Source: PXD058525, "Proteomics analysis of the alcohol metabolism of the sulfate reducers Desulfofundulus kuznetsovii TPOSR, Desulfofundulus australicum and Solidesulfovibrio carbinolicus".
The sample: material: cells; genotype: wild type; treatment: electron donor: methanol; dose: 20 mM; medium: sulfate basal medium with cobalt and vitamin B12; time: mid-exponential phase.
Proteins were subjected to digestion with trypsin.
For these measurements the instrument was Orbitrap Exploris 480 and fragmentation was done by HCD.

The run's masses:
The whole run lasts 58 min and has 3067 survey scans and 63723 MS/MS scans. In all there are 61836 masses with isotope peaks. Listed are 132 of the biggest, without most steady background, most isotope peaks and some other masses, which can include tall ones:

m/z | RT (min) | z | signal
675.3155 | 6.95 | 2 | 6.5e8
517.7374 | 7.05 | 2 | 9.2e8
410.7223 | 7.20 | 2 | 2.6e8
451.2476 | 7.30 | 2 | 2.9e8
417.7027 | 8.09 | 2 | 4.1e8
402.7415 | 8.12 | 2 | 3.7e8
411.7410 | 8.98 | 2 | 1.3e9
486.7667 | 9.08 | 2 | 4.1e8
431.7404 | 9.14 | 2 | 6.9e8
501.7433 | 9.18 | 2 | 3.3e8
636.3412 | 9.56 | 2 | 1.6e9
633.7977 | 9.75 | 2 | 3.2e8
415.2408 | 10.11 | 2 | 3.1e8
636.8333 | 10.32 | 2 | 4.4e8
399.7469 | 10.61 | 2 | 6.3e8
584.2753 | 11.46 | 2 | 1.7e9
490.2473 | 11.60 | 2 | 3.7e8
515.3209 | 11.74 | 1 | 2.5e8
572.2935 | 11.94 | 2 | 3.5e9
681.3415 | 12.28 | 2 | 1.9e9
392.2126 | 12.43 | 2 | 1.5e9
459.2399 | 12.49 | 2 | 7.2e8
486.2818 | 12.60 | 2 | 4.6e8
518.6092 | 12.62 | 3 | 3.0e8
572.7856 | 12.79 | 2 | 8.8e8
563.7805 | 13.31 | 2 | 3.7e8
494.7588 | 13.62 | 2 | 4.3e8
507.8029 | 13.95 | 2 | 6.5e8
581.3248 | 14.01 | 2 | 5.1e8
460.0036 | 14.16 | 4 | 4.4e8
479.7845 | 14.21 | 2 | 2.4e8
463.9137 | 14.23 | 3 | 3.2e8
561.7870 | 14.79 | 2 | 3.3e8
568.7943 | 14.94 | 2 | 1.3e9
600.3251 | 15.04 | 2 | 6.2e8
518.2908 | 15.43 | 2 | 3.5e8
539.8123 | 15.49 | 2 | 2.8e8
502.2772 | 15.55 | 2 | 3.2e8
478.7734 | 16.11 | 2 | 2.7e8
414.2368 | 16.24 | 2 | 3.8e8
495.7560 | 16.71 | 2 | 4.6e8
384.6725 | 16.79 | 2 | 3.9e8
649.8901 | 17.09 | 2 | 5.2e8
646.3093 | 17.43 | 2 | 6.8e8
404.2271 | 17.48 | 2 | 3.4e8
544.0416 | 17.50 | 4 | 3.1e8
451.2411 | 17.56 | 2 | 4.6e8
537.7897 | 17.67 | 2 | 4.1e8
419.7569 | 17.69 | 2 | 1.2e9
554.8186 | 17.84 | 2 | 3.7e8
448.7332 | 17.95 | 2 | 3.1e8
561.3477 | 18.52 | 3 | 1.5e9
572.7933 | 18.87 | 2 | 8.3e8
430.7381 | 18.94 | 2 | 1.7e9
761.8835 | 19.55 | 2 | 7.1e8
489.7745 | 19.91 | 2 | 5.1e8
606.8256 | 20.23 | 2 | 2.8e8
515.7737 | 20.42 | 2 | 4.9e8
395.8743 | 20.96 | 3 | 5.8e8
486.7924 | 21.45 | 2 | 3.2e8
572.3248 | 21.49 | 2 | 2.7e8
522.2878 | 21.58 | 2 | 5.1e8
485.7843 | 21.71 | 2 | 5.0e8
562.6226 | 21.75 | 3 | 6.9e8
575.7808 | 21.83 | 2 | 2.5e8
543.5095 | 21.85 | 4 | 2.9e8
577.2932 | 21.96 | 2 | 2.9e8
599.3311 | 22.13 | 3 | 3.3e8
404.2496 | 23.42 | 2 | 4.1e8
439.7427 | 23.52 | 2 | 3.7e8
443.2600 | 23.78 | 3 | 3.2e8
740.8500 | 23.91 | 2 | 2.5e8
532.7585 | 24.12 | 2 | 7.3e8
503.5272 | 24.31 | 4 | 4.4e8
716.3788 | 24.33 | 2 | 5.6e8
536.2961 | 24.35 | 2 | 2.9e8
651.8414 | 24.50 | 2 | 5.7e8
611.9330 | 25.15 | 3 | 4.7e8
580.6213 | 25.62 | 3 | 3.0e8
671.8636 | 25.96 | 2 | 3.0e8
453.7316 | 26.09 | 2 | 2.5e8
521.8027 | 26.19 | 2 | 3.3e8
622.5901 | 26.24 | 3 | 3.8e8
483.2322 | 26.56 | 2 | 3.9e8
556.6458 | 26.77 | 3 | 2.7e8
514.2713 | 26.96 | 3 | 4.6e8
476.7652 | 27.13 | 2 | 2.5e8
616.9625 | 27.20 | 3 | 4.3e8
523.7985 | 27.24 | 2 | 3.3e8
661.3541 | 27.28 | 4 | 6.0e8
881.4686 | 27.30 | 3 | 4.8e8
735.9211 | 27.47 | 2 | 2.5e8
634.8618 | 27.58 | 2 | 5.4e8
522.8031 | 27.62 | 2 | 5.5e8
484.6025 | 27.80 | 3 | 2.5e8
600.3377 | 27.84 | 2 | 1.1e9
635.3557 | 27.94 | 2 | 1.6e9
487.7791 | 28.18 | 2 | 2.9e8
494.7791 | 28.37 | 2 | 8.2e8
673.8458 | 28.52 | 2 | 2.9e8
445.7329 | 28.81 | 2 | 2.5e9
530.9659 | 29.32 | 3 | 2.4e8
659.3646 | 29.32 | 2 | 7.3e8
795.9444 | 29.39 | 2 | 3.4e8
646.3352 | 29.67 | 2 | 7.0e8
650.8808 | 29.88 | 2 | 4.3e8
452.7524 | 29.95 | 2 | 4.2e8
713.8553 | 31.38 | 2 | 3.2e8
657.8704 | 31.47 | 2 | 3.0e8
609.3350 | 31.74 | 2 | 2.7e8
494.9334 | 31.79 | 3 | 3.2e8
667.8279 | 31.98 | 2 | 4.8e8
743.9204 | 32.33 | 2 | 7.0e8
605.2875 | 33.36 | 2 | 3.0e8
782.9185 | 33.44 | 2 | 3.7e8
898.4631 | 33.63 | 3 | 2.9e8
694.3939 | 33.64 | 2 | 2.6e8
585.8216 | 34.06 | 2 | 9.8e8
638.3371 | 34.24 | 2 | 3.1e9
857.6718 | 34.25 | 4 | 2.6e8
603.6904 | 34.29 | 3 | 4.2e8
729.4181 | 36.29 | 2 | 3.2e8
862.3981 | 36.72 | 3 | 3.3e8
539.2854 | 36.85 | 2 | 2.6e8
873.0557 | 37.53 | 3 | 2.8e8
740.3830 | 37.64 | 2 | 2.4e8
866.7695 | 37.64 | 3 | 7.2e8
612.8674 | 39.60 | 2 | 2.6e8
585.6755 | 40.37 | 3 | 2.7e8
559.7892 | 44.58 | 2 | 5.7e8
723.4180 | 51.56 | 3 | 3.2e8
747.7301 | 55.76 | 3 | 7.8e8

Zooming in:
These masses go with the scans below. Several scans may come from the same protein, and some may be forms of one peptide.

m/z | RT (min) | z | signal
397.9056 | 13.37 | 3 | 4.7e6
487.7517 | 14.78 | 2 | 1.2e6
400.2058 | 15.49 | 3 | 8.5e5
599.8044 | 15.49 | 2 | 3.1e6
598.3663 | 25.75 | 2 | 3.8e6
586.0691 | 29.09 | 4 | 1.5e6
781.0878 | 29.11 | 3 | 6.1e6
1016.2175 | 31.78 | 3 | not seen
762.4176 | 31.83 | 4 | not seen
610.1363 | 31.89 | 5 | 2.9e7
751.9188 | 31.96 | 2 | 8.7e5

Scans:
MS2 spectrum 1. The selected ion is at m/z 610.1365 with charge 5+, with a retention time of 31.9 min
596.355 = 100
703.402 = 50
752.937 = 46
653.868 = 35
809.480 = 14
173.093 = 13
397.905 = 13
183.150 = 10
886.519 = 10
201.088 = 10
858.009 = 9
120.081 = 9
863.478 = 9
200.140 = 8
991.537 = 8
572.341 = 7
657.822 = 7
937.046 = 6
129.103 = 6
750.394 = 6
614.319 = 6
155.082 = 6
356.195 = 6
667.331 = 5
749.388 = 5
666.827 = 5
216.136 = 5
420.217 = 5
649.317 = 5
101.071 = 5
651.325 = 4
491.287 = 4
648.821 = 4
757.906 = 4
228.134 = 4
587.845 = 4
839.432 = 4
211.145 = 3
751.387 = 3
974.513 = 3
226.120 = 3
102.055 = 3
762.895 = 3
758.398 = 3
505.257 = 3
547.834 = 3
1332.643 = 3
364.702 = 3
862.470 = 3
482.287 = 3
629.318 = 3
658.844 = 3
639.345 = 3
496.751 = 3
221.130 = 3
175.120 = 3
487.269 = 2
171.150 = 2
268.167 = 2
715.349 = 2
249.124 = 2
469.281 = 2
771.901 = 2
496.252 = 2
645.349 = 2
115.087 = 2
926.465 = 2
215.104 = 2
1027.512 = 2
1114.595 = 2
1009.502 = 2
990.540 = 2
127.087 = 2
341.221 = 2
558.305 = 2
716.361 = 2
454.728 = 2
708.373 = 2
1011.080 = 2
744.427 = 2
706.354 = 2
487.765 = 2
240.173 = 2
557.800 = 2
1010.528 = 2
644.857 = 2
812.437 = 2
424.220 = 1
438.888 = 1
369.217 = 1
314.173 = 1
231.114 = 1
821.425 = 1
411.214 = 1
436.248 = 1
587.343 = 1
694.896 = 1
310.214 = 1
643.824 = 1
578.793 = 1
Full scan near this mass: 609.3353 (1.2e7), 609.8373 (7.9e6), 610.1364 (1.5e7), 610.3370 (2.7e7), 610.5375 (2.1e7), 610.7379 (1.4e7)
Putative IDs: {"AESKPTPQSTFTGPIVVDPITRIEGHLR": "firm"}
Fragment annotation:
- Imm-Q, 101.071
- Imm-E, 102.055
- Imm-F, 120.081
- int(GP-CO), 127.087
- int(GP), 155.082
- a2, 173.093
- y1, 175.120
- int(PI-CO), 183.150
- b2, 201.088
- int(PI), 211.145
- int(VD), 215.104
- int(SK), 216.136
- int(TF-CO), 221.130
- int(PQ), 226.120
- int(TF-H2O), 231.114
- int(TF), 249.124
- int(GPI), 268.167
- int(PIV), 310.214
- int(VVD), 314.173
- int(TGPI), 369.217
- y10 3+, 397.905
- b8-H2O 2+, 411.214
- b8 2+, 420.217
- int(PTPQ), 424.220
- y11 3+, 436.248
- b9-H2O 2+, 454.728
- y4, 482.287
- y8 2+, 491.287
- b10-H2O 2+, 505.257
- y9 2+, 547.834
- y15 3+, 572.341
- b11-H2O 2+, 578.793
- y10-H2O 2+, 587.343
- y10-NH3 2+, 587.845
- y10 2+, 596.355
- b6, 614.319
- b12-H2O 2+, 629.318
- y11-H2O 2+, 644.857
- y11-NH3 2+, 645.349
- y11 2+, 653.868
- b13-H2O 2+, 657.822
- b13 2+, 666.827
- b13 2+ isotope, 667.331
- y12-NH3 2+, 694.896
- y12 2+, 703.402
- b14-H2O 2+, 706.354
- b14 2+, 715.349
- y13-NH3 2+, 744.427
- y13 2+, 752.937
- b15-H2O 2+, 762.895
- b15 2+, 771.901
- y14 2+, 809.480
- b16 2+, 821.425
- b8, 839.432
- y15 2+, 858.009
- y16 2+, 886.519
- b9, 926.465
- y17 2+, 937.046
- b10-H2O, 1009.502
- b10, 1027.512
- b13, 1332.643
Likely interfering peptide: NLQLVSDMGLK, charge 2, m/z 609.33; its peaks: b2 228.134, b3 356.195, b4 469.281, y7 749.388, y8 862.470, y9 990.540

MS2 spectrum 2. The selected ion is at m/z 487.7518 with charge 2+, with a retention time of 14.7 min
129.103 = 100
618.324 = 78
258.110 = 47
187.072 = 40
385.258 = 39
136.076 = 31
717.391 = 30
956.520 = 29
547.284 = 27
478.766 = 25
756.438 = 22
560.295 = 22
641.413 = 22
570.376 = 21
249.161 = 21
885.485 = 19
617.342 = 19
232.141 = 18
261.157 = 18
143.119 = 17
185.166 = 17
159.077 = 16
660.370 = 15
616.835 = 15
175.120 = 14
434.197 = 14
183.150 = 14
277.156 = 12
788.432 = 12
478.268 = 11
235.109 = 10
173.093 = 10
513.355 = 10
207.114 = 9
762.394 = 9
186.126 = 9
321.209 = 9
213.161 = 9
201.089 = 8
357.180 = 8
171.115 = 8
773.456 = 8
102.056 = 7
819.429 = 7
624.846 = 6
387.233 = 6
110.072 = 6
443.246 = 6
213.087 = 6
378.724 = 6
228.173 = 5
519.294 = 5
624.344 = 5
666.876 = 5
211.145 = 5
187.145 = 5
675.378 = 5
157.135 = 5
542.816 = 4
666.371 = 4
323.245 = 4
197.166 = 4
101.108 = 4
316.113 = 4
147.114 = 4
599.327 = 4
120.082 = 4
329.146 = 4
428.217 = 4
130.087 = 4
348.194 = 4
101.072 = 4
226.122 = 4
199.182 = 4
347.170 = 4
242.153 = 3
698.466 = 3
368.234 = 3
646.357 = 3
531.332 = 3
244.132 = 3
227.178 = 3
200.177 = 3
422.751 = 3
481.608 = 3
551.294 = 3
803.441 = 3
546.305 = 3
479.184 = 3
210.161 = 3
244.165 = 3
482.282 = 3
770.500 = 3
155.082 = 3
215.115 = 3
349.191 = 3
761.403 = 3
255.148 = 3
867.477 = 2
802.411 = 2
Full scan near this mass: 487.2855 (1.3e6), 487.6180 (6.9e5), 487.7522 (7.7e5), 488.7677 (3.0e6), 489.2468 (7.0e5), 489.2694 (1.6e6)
Putative IDs: {"DAAVAISDGR": "firm"}
Fragment annotation:
- a2, 159.077
- y1, 175.120
- b2, 187.072
- y2-NH3, 215.115
- y2, 232.141
- int(AAV), 242.153
- b3, 258.110
- y3, 347.170
- b4, 357.180
- b5, 428.217
- y4, 434.197
- y5, 547.284
- y6, 618.324
- y7, 717.391
- y8, 788.432

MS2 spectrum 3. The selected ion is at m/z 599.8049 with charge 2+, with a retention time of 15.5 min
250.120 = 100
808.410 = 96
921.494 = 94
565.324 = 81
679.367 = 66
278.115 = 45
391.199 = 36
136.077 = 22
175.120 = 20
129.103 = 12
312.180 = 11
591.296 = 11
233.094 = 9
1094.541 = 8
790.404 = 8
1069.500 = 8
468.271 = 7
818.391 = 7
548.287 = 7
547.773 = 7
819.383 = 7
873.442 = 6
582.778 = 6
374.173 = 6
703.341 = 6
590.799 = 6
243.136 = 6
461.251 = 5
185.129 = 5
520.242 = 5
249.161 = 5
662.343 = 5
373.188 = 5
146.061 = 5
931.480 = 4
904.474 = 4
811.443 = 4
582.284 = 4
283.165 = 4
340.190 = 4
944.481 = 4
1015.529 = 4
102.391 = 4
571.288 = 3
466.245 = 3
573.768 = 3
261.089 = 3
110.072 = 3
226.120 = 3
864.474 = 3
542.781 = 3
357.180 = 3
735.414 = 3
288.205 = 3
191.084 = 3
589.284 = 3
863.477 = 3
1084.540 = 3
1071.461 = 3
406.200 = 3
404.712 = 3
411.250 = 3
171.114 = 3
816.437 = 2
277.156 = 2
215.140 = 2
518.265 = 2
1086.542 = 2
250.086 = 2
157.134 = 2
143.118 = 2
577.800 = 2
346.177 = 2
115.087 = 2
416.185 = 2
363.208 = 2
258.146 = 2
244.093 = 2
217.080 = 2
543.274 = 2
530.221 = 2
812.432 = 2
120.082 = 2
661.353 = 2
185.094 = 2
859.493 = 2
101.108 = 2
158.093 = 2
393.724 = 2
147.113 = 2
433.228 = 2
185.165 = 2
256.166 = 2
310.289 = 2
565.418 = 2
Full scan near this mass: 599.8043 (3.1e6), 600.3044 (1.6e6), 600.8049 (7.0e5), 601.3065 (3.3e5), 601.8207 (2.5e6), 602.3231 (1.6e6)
Putative IDs: {"NYLENPGVHR": "firm"}
Fragment annotation:
- Imm-H, 110.072
- Imm-Y, 136.077
- y1-NH3, 158.093
- y1, 175.120
- int(LE-CO), 215.140
- int(LE), 243.136
- int(EN), 244.093
- int(YL-CO), 249.161
- a2, 250.120
- b2-NH3, 261.089
- int(YL), 277.156
- b2, 278.115
- y5 2+, 283.165
- y2, 312.180
- y6 2+, 340.190
- int(LEN), 357.180
- a3, 363.208
- b3-H2O, 373.188
- b3-NH3, 374.173
- b3, 391.199
- y7 2+, 404.712
- int(YLE), 406.200
- y3, 411.250
- y8 2+, 461.251
- y4, 468.271
- b4, 520.242
- y9 2+, 542.781
- y5, 565.324
- precursor-H2O 2+, 590.799
- precursor-NH3 2+, 591.296
- y6-NH3, 662.343
- y6, 679.367
- y7-H2O, 790.404
- y7, 808.410
- y8-NH3, 904.474
- y8, 921.494
Likely interfering peptide: LAAAGLNAGNAEK, charge 2, m/z 600.32; its peaks: y1 147.113, b2 185.129, b3 256.166, y7 703.341, y9 873.442, y10 944.481, y11 1015.529

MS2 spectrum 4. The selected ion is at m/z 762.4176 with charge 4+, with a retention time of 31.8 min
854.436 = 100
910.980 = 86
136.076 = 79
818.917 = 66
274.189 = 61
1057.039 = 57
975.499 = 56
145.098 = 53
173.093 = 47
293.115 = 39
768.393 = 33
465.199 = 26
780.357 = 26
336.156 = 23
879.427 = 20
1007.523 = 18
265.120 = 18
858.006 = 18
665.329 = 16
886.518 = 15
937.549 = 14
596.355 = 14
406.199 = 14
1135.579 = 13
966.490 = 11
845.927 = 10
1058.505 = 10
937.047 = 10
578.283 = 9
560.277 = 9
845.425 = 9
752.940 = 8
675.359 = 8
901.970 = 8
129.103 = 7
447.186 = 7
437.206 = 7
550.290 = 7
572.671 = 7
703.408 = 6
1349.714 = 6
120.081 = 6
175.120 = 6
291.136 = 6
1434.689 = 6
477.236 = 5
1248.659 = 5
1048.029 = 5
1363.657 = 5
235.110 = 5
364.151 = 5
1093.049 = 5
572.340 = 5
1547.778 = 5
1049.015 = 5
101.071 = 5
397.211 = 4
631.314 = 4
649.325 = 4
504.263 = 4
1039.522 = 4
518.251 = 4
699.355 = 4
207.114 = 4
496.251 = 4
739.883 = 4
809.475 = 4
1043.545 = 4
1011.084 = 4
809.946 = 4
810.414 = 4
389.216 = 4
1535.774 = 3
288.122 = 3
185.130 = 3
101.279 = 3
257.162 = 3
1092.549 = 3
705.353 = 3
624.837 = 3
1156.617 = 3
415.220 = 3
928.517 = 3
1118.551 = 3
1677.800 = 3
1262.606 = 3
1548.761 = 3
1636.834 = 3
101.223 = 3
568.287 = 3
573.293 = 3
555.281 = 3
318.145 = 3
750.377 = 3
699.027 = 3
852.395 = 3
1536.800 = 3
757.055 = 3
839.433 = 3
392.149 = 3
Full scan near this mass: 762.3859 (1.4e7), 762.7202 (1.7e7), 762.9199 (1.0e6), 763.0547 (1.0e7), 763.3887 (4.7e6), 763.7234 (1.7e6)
The same neutral mass as scan 1, at another charge and at about the same time. Recurring here: scan 1's y10 2+, y12 2+, y13 2+, y14 2+, y15 2+, y15 3+, y16 2+ and y17 2+.
Putative IDs: {"AESKPTPQSTFTGPIVVDPITRIEGHLR": "good"}
Fragment annotation:
- Imm-Q, 101.071
- Imm-F, 120.081
- a2, 173.093
- y1, 175.120
- b3, 288.122
- b5-NH3, 496.251
- y15 3+, 572.340
- y15 3+ isotope, 572.671
- y10 2+, 596.355
- y12 2+, 703.408
- y13 2+, 752.940
- y14 2+, 809.475
- b8, 839.433
- y15 2+, 858.006
- y16 2+, 886.518
- y17-NH3 2+, 928.517
- y17 2+, 937.047
- y17 2+ isotope, 937.549
Likely interfering peptide: TAYELATGETLQKVDFEDVR, charge 3, m/z 762.39; its peaks: y2 274.189, b3 336.156, y3 389.216, b4 465.199, b5 578.283, b6 649.325, y5 665.329, b7 750.377, y6 780.357, y7 879.427, y8 1007.523, y9 1135.579, y10 1248.659, y11 1349.714, y13 1535.774, y14 1636.834

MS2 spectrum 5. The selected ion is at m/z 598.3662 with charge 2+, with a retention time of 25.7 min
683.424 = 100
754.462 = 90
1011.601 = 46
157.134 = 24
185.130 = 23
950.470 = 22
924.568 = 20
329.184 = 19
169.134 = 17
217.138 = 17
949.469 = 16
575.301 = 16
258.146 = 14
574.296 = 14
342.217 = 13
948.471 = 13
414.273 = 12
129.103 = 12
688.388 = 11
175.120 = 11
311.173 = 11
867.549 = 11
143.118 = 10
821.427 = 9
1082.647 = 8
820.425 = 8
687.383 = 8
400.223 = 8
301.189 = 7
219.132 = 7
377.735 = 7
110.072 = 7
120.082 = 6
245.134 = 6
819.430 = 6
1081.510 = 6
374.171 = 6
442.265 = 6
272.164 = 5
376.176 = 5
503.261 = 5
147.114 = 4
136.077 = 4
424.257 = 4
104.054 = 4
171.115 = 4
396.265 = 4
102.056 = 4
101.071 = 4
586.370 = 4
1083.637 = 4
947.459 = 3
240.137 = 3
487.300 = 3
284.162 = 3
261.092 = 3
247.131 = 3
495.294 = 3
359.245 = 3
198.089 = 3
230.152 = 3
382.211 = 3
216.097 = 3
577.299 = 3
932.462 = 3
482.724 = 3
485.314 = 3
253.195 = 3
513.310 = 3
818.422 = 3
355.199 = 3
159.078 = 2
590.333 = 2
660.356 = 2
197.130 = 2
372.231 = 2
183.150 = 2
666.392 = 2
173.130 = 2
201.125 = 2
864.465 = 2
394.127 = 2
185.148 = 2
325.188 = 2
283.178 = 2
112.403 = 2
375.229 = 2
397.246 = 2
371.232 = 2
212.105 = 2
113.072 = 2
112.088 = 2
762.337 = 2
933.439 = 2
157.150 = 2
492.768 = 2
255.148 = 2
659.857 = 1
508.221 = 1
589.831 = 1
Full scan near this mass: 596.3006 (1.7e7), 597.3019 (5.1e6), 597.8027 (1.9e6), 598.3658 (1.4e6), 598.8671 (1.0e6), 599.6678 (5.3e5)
Putative IDs: {"LASGIAPVQALR": "firm"}
Fragment annotation:
- Imm-Q, 101.071
- Imm-R-NH3, 112.088
- int(GI-CO), 143.118
- a2, 157.134
- int(AS), 159.078
- int(PV-CO), 169.134
- int(GI), 171.115
- y1, 175.120
- b2, 185.130
- int(PV), 197.130
- int(ASG-H2O), 198.089
- int(ASG), 216.097
- int(SGI-H2O), 240.137
- int(SGI), 258.146
- b3, 272.164
- a4, 301.189
- b4-H2O, 311.173
- int(PVQ), 325.188
- b4, 329.184
- y6 2+, 342.217
- y3, 359.245
- y7 2+, 377.735
- a5, 414.273
- b5-H2O, 424.257
- b5, 442.265
- a6, 485.314
- y4, 487.300
- b6-H2O, 495.294
- b6, 513.310
- y5, 586.370
- y6-NH3, 666.392
- y6, 683.424
- y7, 754.462
- y8, 867.549
- y9, 924.568
- y10, 1011.601
- y11, 1082.647

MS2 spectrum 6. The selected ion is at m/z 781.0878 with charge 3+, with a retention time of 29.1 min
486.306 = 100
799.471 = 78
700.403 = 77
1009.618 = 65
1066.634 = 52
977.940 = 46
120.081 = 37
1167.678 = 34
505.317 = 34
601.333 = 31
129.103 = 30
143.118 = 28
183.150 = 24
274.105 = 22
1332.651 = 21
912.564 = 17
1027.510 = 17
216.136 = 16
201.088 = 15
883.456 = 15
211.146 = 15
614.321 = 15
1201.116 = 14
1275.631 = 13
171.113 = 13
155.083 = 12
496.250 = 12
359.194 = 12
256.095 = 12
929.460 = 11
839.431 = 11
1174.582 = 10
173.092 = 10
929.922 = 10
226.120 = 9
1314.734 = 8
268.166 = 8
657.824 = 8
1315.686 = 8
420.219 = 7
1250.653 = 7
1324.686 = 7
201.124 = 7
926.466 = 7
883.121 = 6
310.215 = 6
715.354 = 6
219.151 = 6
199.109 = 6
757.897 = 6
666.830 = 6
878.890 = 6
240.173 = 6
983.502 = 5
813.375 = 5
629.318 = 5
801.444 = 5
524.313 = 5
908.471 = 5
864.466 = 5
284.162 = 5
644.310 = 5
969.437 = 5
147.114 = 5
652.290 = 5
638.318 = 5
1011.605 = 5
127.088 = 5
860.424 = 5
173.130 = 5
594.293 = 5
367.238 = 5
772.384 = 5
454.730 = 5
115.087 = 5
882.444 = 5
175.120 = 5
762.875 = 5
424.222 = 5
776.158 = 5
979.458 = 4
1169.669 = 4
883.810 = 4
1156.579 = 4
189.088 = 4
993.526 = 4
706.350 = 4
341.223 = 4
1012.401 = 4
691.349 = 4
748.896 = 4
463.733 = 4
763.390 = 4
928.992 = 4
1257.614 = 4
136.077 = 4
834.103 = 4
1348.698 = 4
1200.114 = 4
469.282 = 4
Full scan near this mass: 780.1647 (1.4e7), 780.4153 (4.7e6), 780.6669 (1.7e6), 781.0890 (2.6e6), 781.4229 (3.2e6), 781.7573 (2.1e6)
Against scan 1, the neutral mass is about 705.40 Da lighter. Shared peaks include that scan's b8, b8 2+, b9, b10, b13, b13 2+, b14 2+ and y1.
Putative IDs: {"AESKPTPQSTFTGPIVVDPITR": "firm"}
Fragment annotation:
- Imm-F, 120.081
- int(GP-CO), 127.088
- int(GP), 155.083
- int(PT-CO), 171.113
- a2, 173.092
- y1, 175.120
- int(PI-CO), 183.150
- int(ST), 189.088
- int(PT), 199.109
- b2, 201.088
- int(PI), 211.146
- int(SK), 216.136
- int(PQ), 226.120
- int(GPI), 268.166
- int(PIV), 310.215
- int(GPIV), 367.238
- b8 2+, 420.219
- int(PTPQ), 424.222
- b9-H2O 2+, 454.730
- b9 2+, 463.733
- y4-NH3, 469.282
- y4, 486.306
- int(PIVVD), 524.313
- y5, 601.333
- b6, 614.321
- b12-H2O 2+, 629.318
- b12 2+, 638.318
- b13-H2O 2+, 657.824
- b13 2+, 666.830
- y6, 700.403
- b14-H2O 2+, 706.350
- b14 2+, 715.354
- b15-NH3 2+, 763.390
- y7, 799.471
- b8, 839.431
- y8, 912.564
- b9, 926.466
- y9, 1009.618
- b10, 1027.510
- y10, 1066.634
- b11-H2O, 1156.579
- y11, 1167.678
- b11, 1174.582
- b12-H2O, 1257.614
- b12, 1275.631
- b13, 1332.651

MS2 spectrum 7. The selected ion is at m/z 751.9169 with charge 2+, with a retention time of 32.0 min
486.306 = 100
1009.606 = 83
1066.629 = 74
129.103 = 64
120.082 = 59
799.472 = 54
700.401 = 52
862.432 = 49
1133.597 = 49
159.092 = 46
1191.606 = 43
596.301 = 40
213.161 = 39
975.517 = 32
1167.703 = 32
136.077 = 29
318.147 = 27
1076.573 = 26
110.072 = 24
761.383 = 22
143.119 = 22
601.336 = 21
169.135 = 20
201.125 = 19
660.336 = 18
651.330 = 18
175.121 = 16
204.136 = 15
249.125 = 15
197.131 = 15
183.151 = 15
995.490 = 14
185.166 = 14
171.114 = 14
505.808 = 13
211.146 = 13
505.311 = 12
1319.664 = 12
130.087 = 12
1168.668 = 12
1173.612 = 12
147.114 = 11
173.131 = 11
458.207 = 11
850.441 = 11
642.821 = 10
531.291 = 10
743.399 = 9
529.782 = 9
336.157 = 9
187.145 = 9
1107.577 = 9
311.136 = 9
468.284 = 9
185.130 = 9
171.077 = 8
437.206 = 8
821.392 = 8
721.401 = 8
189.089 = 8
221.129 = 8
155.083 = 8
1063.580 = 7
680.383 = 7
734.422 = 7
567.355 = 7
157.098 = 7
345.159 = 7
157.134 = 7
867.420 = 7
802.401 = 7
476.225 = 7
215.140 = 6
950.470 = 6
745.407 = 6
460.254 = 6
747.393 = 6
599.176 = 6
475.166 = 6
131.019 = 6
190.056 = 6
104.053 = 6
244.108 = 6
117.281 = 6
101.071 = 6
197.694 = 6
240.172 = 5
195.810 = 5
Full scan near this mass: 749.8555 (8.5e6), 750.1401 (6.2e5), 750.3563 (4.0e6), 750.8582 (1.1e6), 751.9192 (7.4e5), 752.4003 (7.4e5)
Against scan 6, the neutral mass is about 838.42 Da lighter. Recurring here: that scan's y1, y4, y5, y6, y7, y9 and y10. Shifted by that mass: scan 6's b10 to 189.089 (b2 here), b11 to 336.157 (b3 here), b12 to 437.206 (b4 here).
Putative IDs: {"STFTGPIVVDPITR": "firm"}
Fragment annotation:
- Imm-F, 120.082
- b2-H2O, 171.077
- y1, 175.121
- b2, 189.089
- b3-H2O, 318.147
- b3, 336.157
- b4, 437.206
- y4, 486.306
- y9 2+, 505.311
- y9 2+ isotope, 505.808
- y5, 601.336
- y6, 700.401
- precursor-NH3 2+, 743.399
- y7, 799.472
- y9, 1009.606
- y10, 1066.629

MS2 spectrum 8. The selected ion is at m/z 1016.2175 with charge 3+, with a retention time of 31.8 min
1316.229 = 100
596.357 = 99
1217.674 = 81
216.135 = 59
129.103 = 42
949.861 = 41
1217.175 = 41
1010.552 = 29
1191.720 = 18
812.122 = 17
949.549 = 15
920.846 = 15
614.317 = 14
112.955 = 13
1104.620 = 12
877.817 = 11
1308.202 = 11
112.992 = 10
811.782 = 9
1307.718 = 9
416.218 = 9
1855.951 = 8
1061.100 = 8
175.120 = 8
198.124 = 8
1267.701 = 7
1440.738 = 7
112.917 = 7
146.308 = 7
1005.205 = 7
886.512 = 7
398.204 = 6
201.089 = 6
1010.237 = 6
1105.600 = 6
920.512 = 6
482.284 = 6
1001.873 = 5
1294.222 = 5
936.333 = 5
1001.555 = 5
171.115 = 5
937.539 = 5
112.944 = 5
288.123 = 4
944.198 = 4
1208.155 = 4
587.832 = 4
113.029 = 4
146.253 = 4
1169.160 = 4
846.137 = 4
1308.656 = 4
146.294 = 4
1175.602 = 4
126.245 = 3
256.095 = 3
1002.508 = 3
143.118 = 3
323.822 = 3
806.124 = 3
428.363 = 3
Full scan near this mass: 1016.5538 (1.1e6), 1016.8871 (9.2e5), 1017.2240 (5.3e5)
The same neutral mass as scan 4, at another charge and at about the same time. The peaks in common include that scan's b3, y1, y10 2+ and y16 2+.
Putative IDs: {"AESKPTPQSTFTGPIVVDPITRIEGHLR": "good"}
Fragment annotation:
- y1, 175.120
- int(SK-H2O), 198.124
- b2, 201.089
- int(SK), 216.135
- b3, 288.123
- b4-H2O, 398.204
- b4, 416.218
- y4, 482.284
- y10 2+, 596.357
- b6, 614.317
- y16 2+, 886.512
- precursor-NH3 3+, 1010.552
- y19 2+, 1061.100
- y20 2+, 1104.620
- y10, 1191.720
- y22-H2O 2+, 1208.155
- y22 2+, 1217.175
- y22 2+ isotope, 1217.674
- y23 2+, 1267.701
- y24-NH3 2+, 1307.718
- y24 2+, 1316.229
- b18, 1855.951

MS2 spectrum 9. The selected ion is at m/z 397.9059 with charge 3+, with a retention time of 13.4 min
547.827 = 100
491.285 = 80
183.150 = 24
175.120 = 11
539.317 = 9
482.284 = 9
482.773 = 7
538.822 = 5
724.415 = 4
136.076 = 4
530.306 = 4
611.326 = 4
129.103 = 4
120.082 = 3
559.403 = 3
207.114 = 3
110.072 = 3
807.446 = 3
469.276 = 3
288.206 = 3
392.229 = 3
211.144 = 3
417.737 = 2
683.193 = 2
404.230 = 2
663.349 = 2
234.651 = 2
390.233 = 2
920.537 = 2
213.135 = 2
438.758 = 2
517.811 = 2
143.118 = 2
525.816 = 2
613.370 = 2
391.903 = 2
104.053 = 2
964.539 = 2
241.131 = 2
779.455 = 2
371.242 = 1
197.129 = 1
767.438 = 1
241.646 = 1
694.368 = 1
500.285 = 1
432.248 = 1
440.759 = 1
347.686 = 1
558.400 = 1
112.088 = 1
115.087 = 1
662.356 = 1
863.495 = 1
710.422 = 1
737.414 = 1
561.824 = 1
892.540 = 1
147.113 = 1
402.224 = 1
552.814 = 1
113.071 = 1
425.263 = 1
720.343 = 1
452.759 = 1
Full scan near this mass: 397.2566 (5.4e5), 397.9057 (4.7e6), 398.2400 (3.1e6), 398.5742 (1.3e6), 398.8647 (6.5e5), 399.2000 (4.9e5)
Against scan 1, the neutral mass is about 1854.95 Da lighter. Recurring here: that scan's y1, y4, y8 2+ and y9 2+.
Putative IDs: {"PITRIEGHLR": "firm"}
Fragment annotation:
- Imm-H, 110.072
- Imm-R-NH3, 112.088
- y1, 175.120
- a2, 183.150
- b2, 211.144
- y3 2+, 213.135
- b4 2+, 234.651
- y4 2+, 241.646
- y2, 288.206
- int(ITR), 371.242
- precursor-H2O 3+, 391.903
- precursor-NH3 3+, 392.229
- y3, 425.263
- y7-NH3 2+, 432.248
- y7 2+, 440.759
- b8 2+, 452.759
- y4, 482.284
- y8-NH3 2+, 482.773
- y8 2+, 491.285
- b9-H2O 2+, 500.285
- y9-H2O 2+, 538.822
- y9-NH3 2+, 539.317
- y9 2+, 547.827
- y5, 611.326
- b6, 710.422
- y6, 724.415
- b7, 767.438
- y7-NH3, 863.495
- y8-NH3, 964.539

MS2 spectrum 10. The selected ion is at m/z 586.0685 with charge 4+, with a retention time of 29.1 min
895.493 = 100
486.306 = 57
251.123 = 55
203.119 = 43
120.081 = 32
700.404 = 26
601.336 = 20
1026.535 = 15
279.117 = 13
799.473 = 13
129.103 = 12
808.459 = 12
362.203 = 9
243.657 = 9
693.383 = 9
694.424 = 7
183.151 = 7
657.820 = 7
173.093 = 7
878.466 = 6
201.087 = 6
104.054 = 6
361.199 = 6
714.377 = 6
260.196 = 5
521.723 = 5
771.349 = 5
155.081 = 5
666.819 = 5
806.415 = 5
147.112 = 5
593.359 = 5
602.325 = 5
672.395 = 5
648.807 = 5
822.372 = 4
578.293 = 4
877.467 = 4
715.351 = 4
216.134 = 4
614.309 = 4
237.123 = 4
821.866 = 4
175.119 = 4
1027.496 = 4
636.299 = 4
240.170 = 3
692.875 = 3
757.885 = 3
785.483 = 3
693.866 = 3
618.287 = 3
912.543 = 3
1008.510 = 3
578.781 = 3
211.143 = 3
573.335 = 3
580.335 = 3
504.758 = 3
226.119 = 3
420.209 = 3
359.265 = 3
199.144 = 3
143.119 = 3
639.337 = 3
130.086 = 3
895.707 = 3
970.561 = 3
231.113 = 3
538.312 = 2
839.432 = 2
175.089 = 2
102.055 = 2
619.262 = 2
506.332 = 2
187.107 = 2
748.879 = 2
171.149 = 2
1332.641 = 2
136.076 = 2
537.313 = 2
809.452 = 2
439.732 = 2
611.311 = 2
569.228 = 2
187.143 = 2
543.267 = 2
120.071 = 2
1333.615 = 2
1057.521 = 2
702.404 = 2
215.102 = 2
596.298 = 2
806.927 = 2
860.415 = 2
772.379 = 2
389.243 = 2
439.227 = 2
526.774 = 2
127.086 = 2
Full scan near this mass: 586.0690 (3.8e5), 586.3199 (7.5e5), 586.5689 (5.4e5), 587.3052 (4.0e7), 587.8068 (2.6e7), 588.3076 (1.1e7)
Same neutral mass as scan 6, at another charge and at about the same time. The peaks in common include scan 6's b13 2+, b14 2+, y1, y4, y5, y6, y7 and y8.
Putative IDs: {"AESKPTPQSTFTGPIVVDPITR": "firm"}
Fragment annotation:
- Imm-E, 102.055
- Imm-F, 120.081
- a2, 173.093
- y1, 175.119
- b2, 201.087
- y4 2+, 243.657
- b8 2+, 420.209
- y4, 486.306
- b11-H2O 2+, 578.781
- b6-H2O, 596.298
- y5, 601.336
- b6, 614.309
- b13-H2O 2+, 657.820
- b13 2+, 666.819
- y6, 700.404
- b14 2+, 715.351
- y7, 799.473
- y15-H2O 2+, 806.927
- b8, 839.432
- y8, 912.543
- b10, 1027.496
- b13, 1332.641

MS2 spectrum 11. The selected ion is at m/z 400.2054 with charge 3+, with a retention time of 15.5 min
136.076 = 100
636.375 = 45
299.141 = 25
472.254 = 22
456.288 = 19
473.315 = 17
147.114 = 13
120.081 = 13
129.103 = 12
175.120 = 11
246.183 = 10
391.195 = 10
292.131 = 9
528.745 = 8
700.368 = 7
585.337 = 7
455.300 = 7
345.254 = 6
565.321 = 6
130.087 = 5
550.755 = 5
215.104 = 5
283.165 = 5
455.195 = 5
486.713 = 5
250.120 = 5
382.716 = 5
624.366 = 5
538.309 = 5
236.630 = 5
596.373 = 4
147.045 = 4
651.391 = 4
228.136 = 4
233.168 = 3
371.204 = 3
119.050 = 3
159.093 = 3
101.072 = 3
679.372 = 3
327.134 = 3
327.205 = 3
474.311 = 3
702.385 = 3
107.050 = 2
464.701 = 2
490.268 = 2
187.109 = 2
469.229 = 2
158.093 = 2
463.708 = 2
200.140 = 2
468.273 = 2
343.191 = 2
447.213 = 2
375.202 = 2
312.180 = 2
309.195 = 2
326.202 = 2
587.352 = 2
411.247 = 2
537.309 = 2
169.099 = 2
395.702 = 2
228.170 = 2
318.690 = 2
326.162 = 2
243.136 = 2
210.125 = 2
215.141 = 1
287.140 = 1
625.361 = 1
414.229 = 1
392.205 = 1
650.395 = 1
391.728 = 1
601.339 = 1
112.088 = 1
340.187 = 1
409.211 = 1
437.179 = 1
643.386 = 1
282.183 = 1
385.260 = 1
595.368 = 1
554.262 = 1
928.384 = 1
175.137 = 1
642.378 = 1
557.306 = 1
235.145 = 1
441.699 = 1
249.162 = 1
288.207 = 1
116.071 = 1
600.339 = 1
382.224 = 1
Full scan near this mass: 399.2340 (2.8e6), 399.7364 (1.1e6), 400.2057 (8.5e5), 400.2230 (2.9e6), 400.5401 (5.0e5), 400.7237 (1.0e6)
The same neutral mass as scan 3, at another charge and at about the same time. The peaks in common include scan 3's y1, y2, y3, y4, y5, y5 2+, y6 and y6 2+.
Putative IDs: {"NYLENPGVHR": "firm"}
Fragment annotation:
- Imm-R-NH3, 112.088
- Imm-Y, 136.076
- y1-NH3, 158.093
- y1, 175.120
- a2, 250.120
- y5 2+, 283.165
- y2, 312.180
- y6 2+, 340.187
- b3, 391.195
- y7-H2O 2+, 395.702
- y3, 411.247
- y4, 468.273
- y5, 565.321
- y6, 679.372

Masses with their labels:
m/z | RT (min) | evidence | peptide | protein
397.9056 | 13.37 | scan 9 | PITRIEGHLR | Periplasmic [NiFe] hydrogenase large subunit (A0A4V0YR16)
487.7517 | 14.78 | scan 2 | DAAVAISDGR | mtaD
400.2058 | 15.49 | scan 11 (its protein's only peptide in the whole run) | NYLENPGVHR | Uracil permease (A0A4P6HN84) (rests on one peptide)
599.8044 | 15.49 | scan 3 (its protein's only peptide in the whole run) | NYLENPGVHR | Uracil permease (A0A4P6HN84) (rests on one peptide)
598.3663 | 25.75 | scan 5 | LASGIAPVQALR | mtaD
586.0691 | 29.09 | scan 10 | AESKPTPQSTFTGPIVVDPITR | Periplasmic [NiFe] hydrogenase large subunit (A0A4V0YR16)
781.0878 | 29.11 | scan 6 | AESKPTPQSTFTGPIVVDPITR | Periplasmic [NiFe] hydrogenase large subunit (A0A4V0YR16)
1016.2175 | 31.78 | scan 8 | AESKPTPQSTFTGPIVVDPITRIEGHLR | Periplasmic [NiFe] hydrogenase large subunit (A0A4V0YR16)
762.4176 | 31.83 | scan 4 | AESKPTPQSTFTGPIVVDPITRIEGHLR | Periplasmic [NiFe] hydrogenase large subunit (A0A4V0YR16)
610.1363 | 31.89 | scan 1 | AESKPTPQSTFTGPIVVDPITRIEGHLR | Periplasmic [NiFe] hydrogenase large subunit (A0A4V0YR16)
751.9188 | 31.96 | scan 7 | STFTGPIVVDPITR | Periplasmic [NiFe] hydrogenase large subunit (A0A4V0YR16)

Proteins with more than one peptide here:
- Scans 1, 4, 6, 7, 8, 9 and 10: 4 peptides of Periplasmic [NiFe] hydrogenase large subunit (C3Y92_13770, A0A4V0YR16, Solidesulfovibrio carbinolicus). These scans cover residues 2-29 of its 564 residues.
- Scans 2 and 5: 2 peptides of 5-methylthioadenosine/S-adenosylhomocysteine deaminase (mtaD, A0A4P6HMG0, Solidesulfovibrio carbinolicus). These scans cover residues 31-40 and 289-300 of its 442 residues.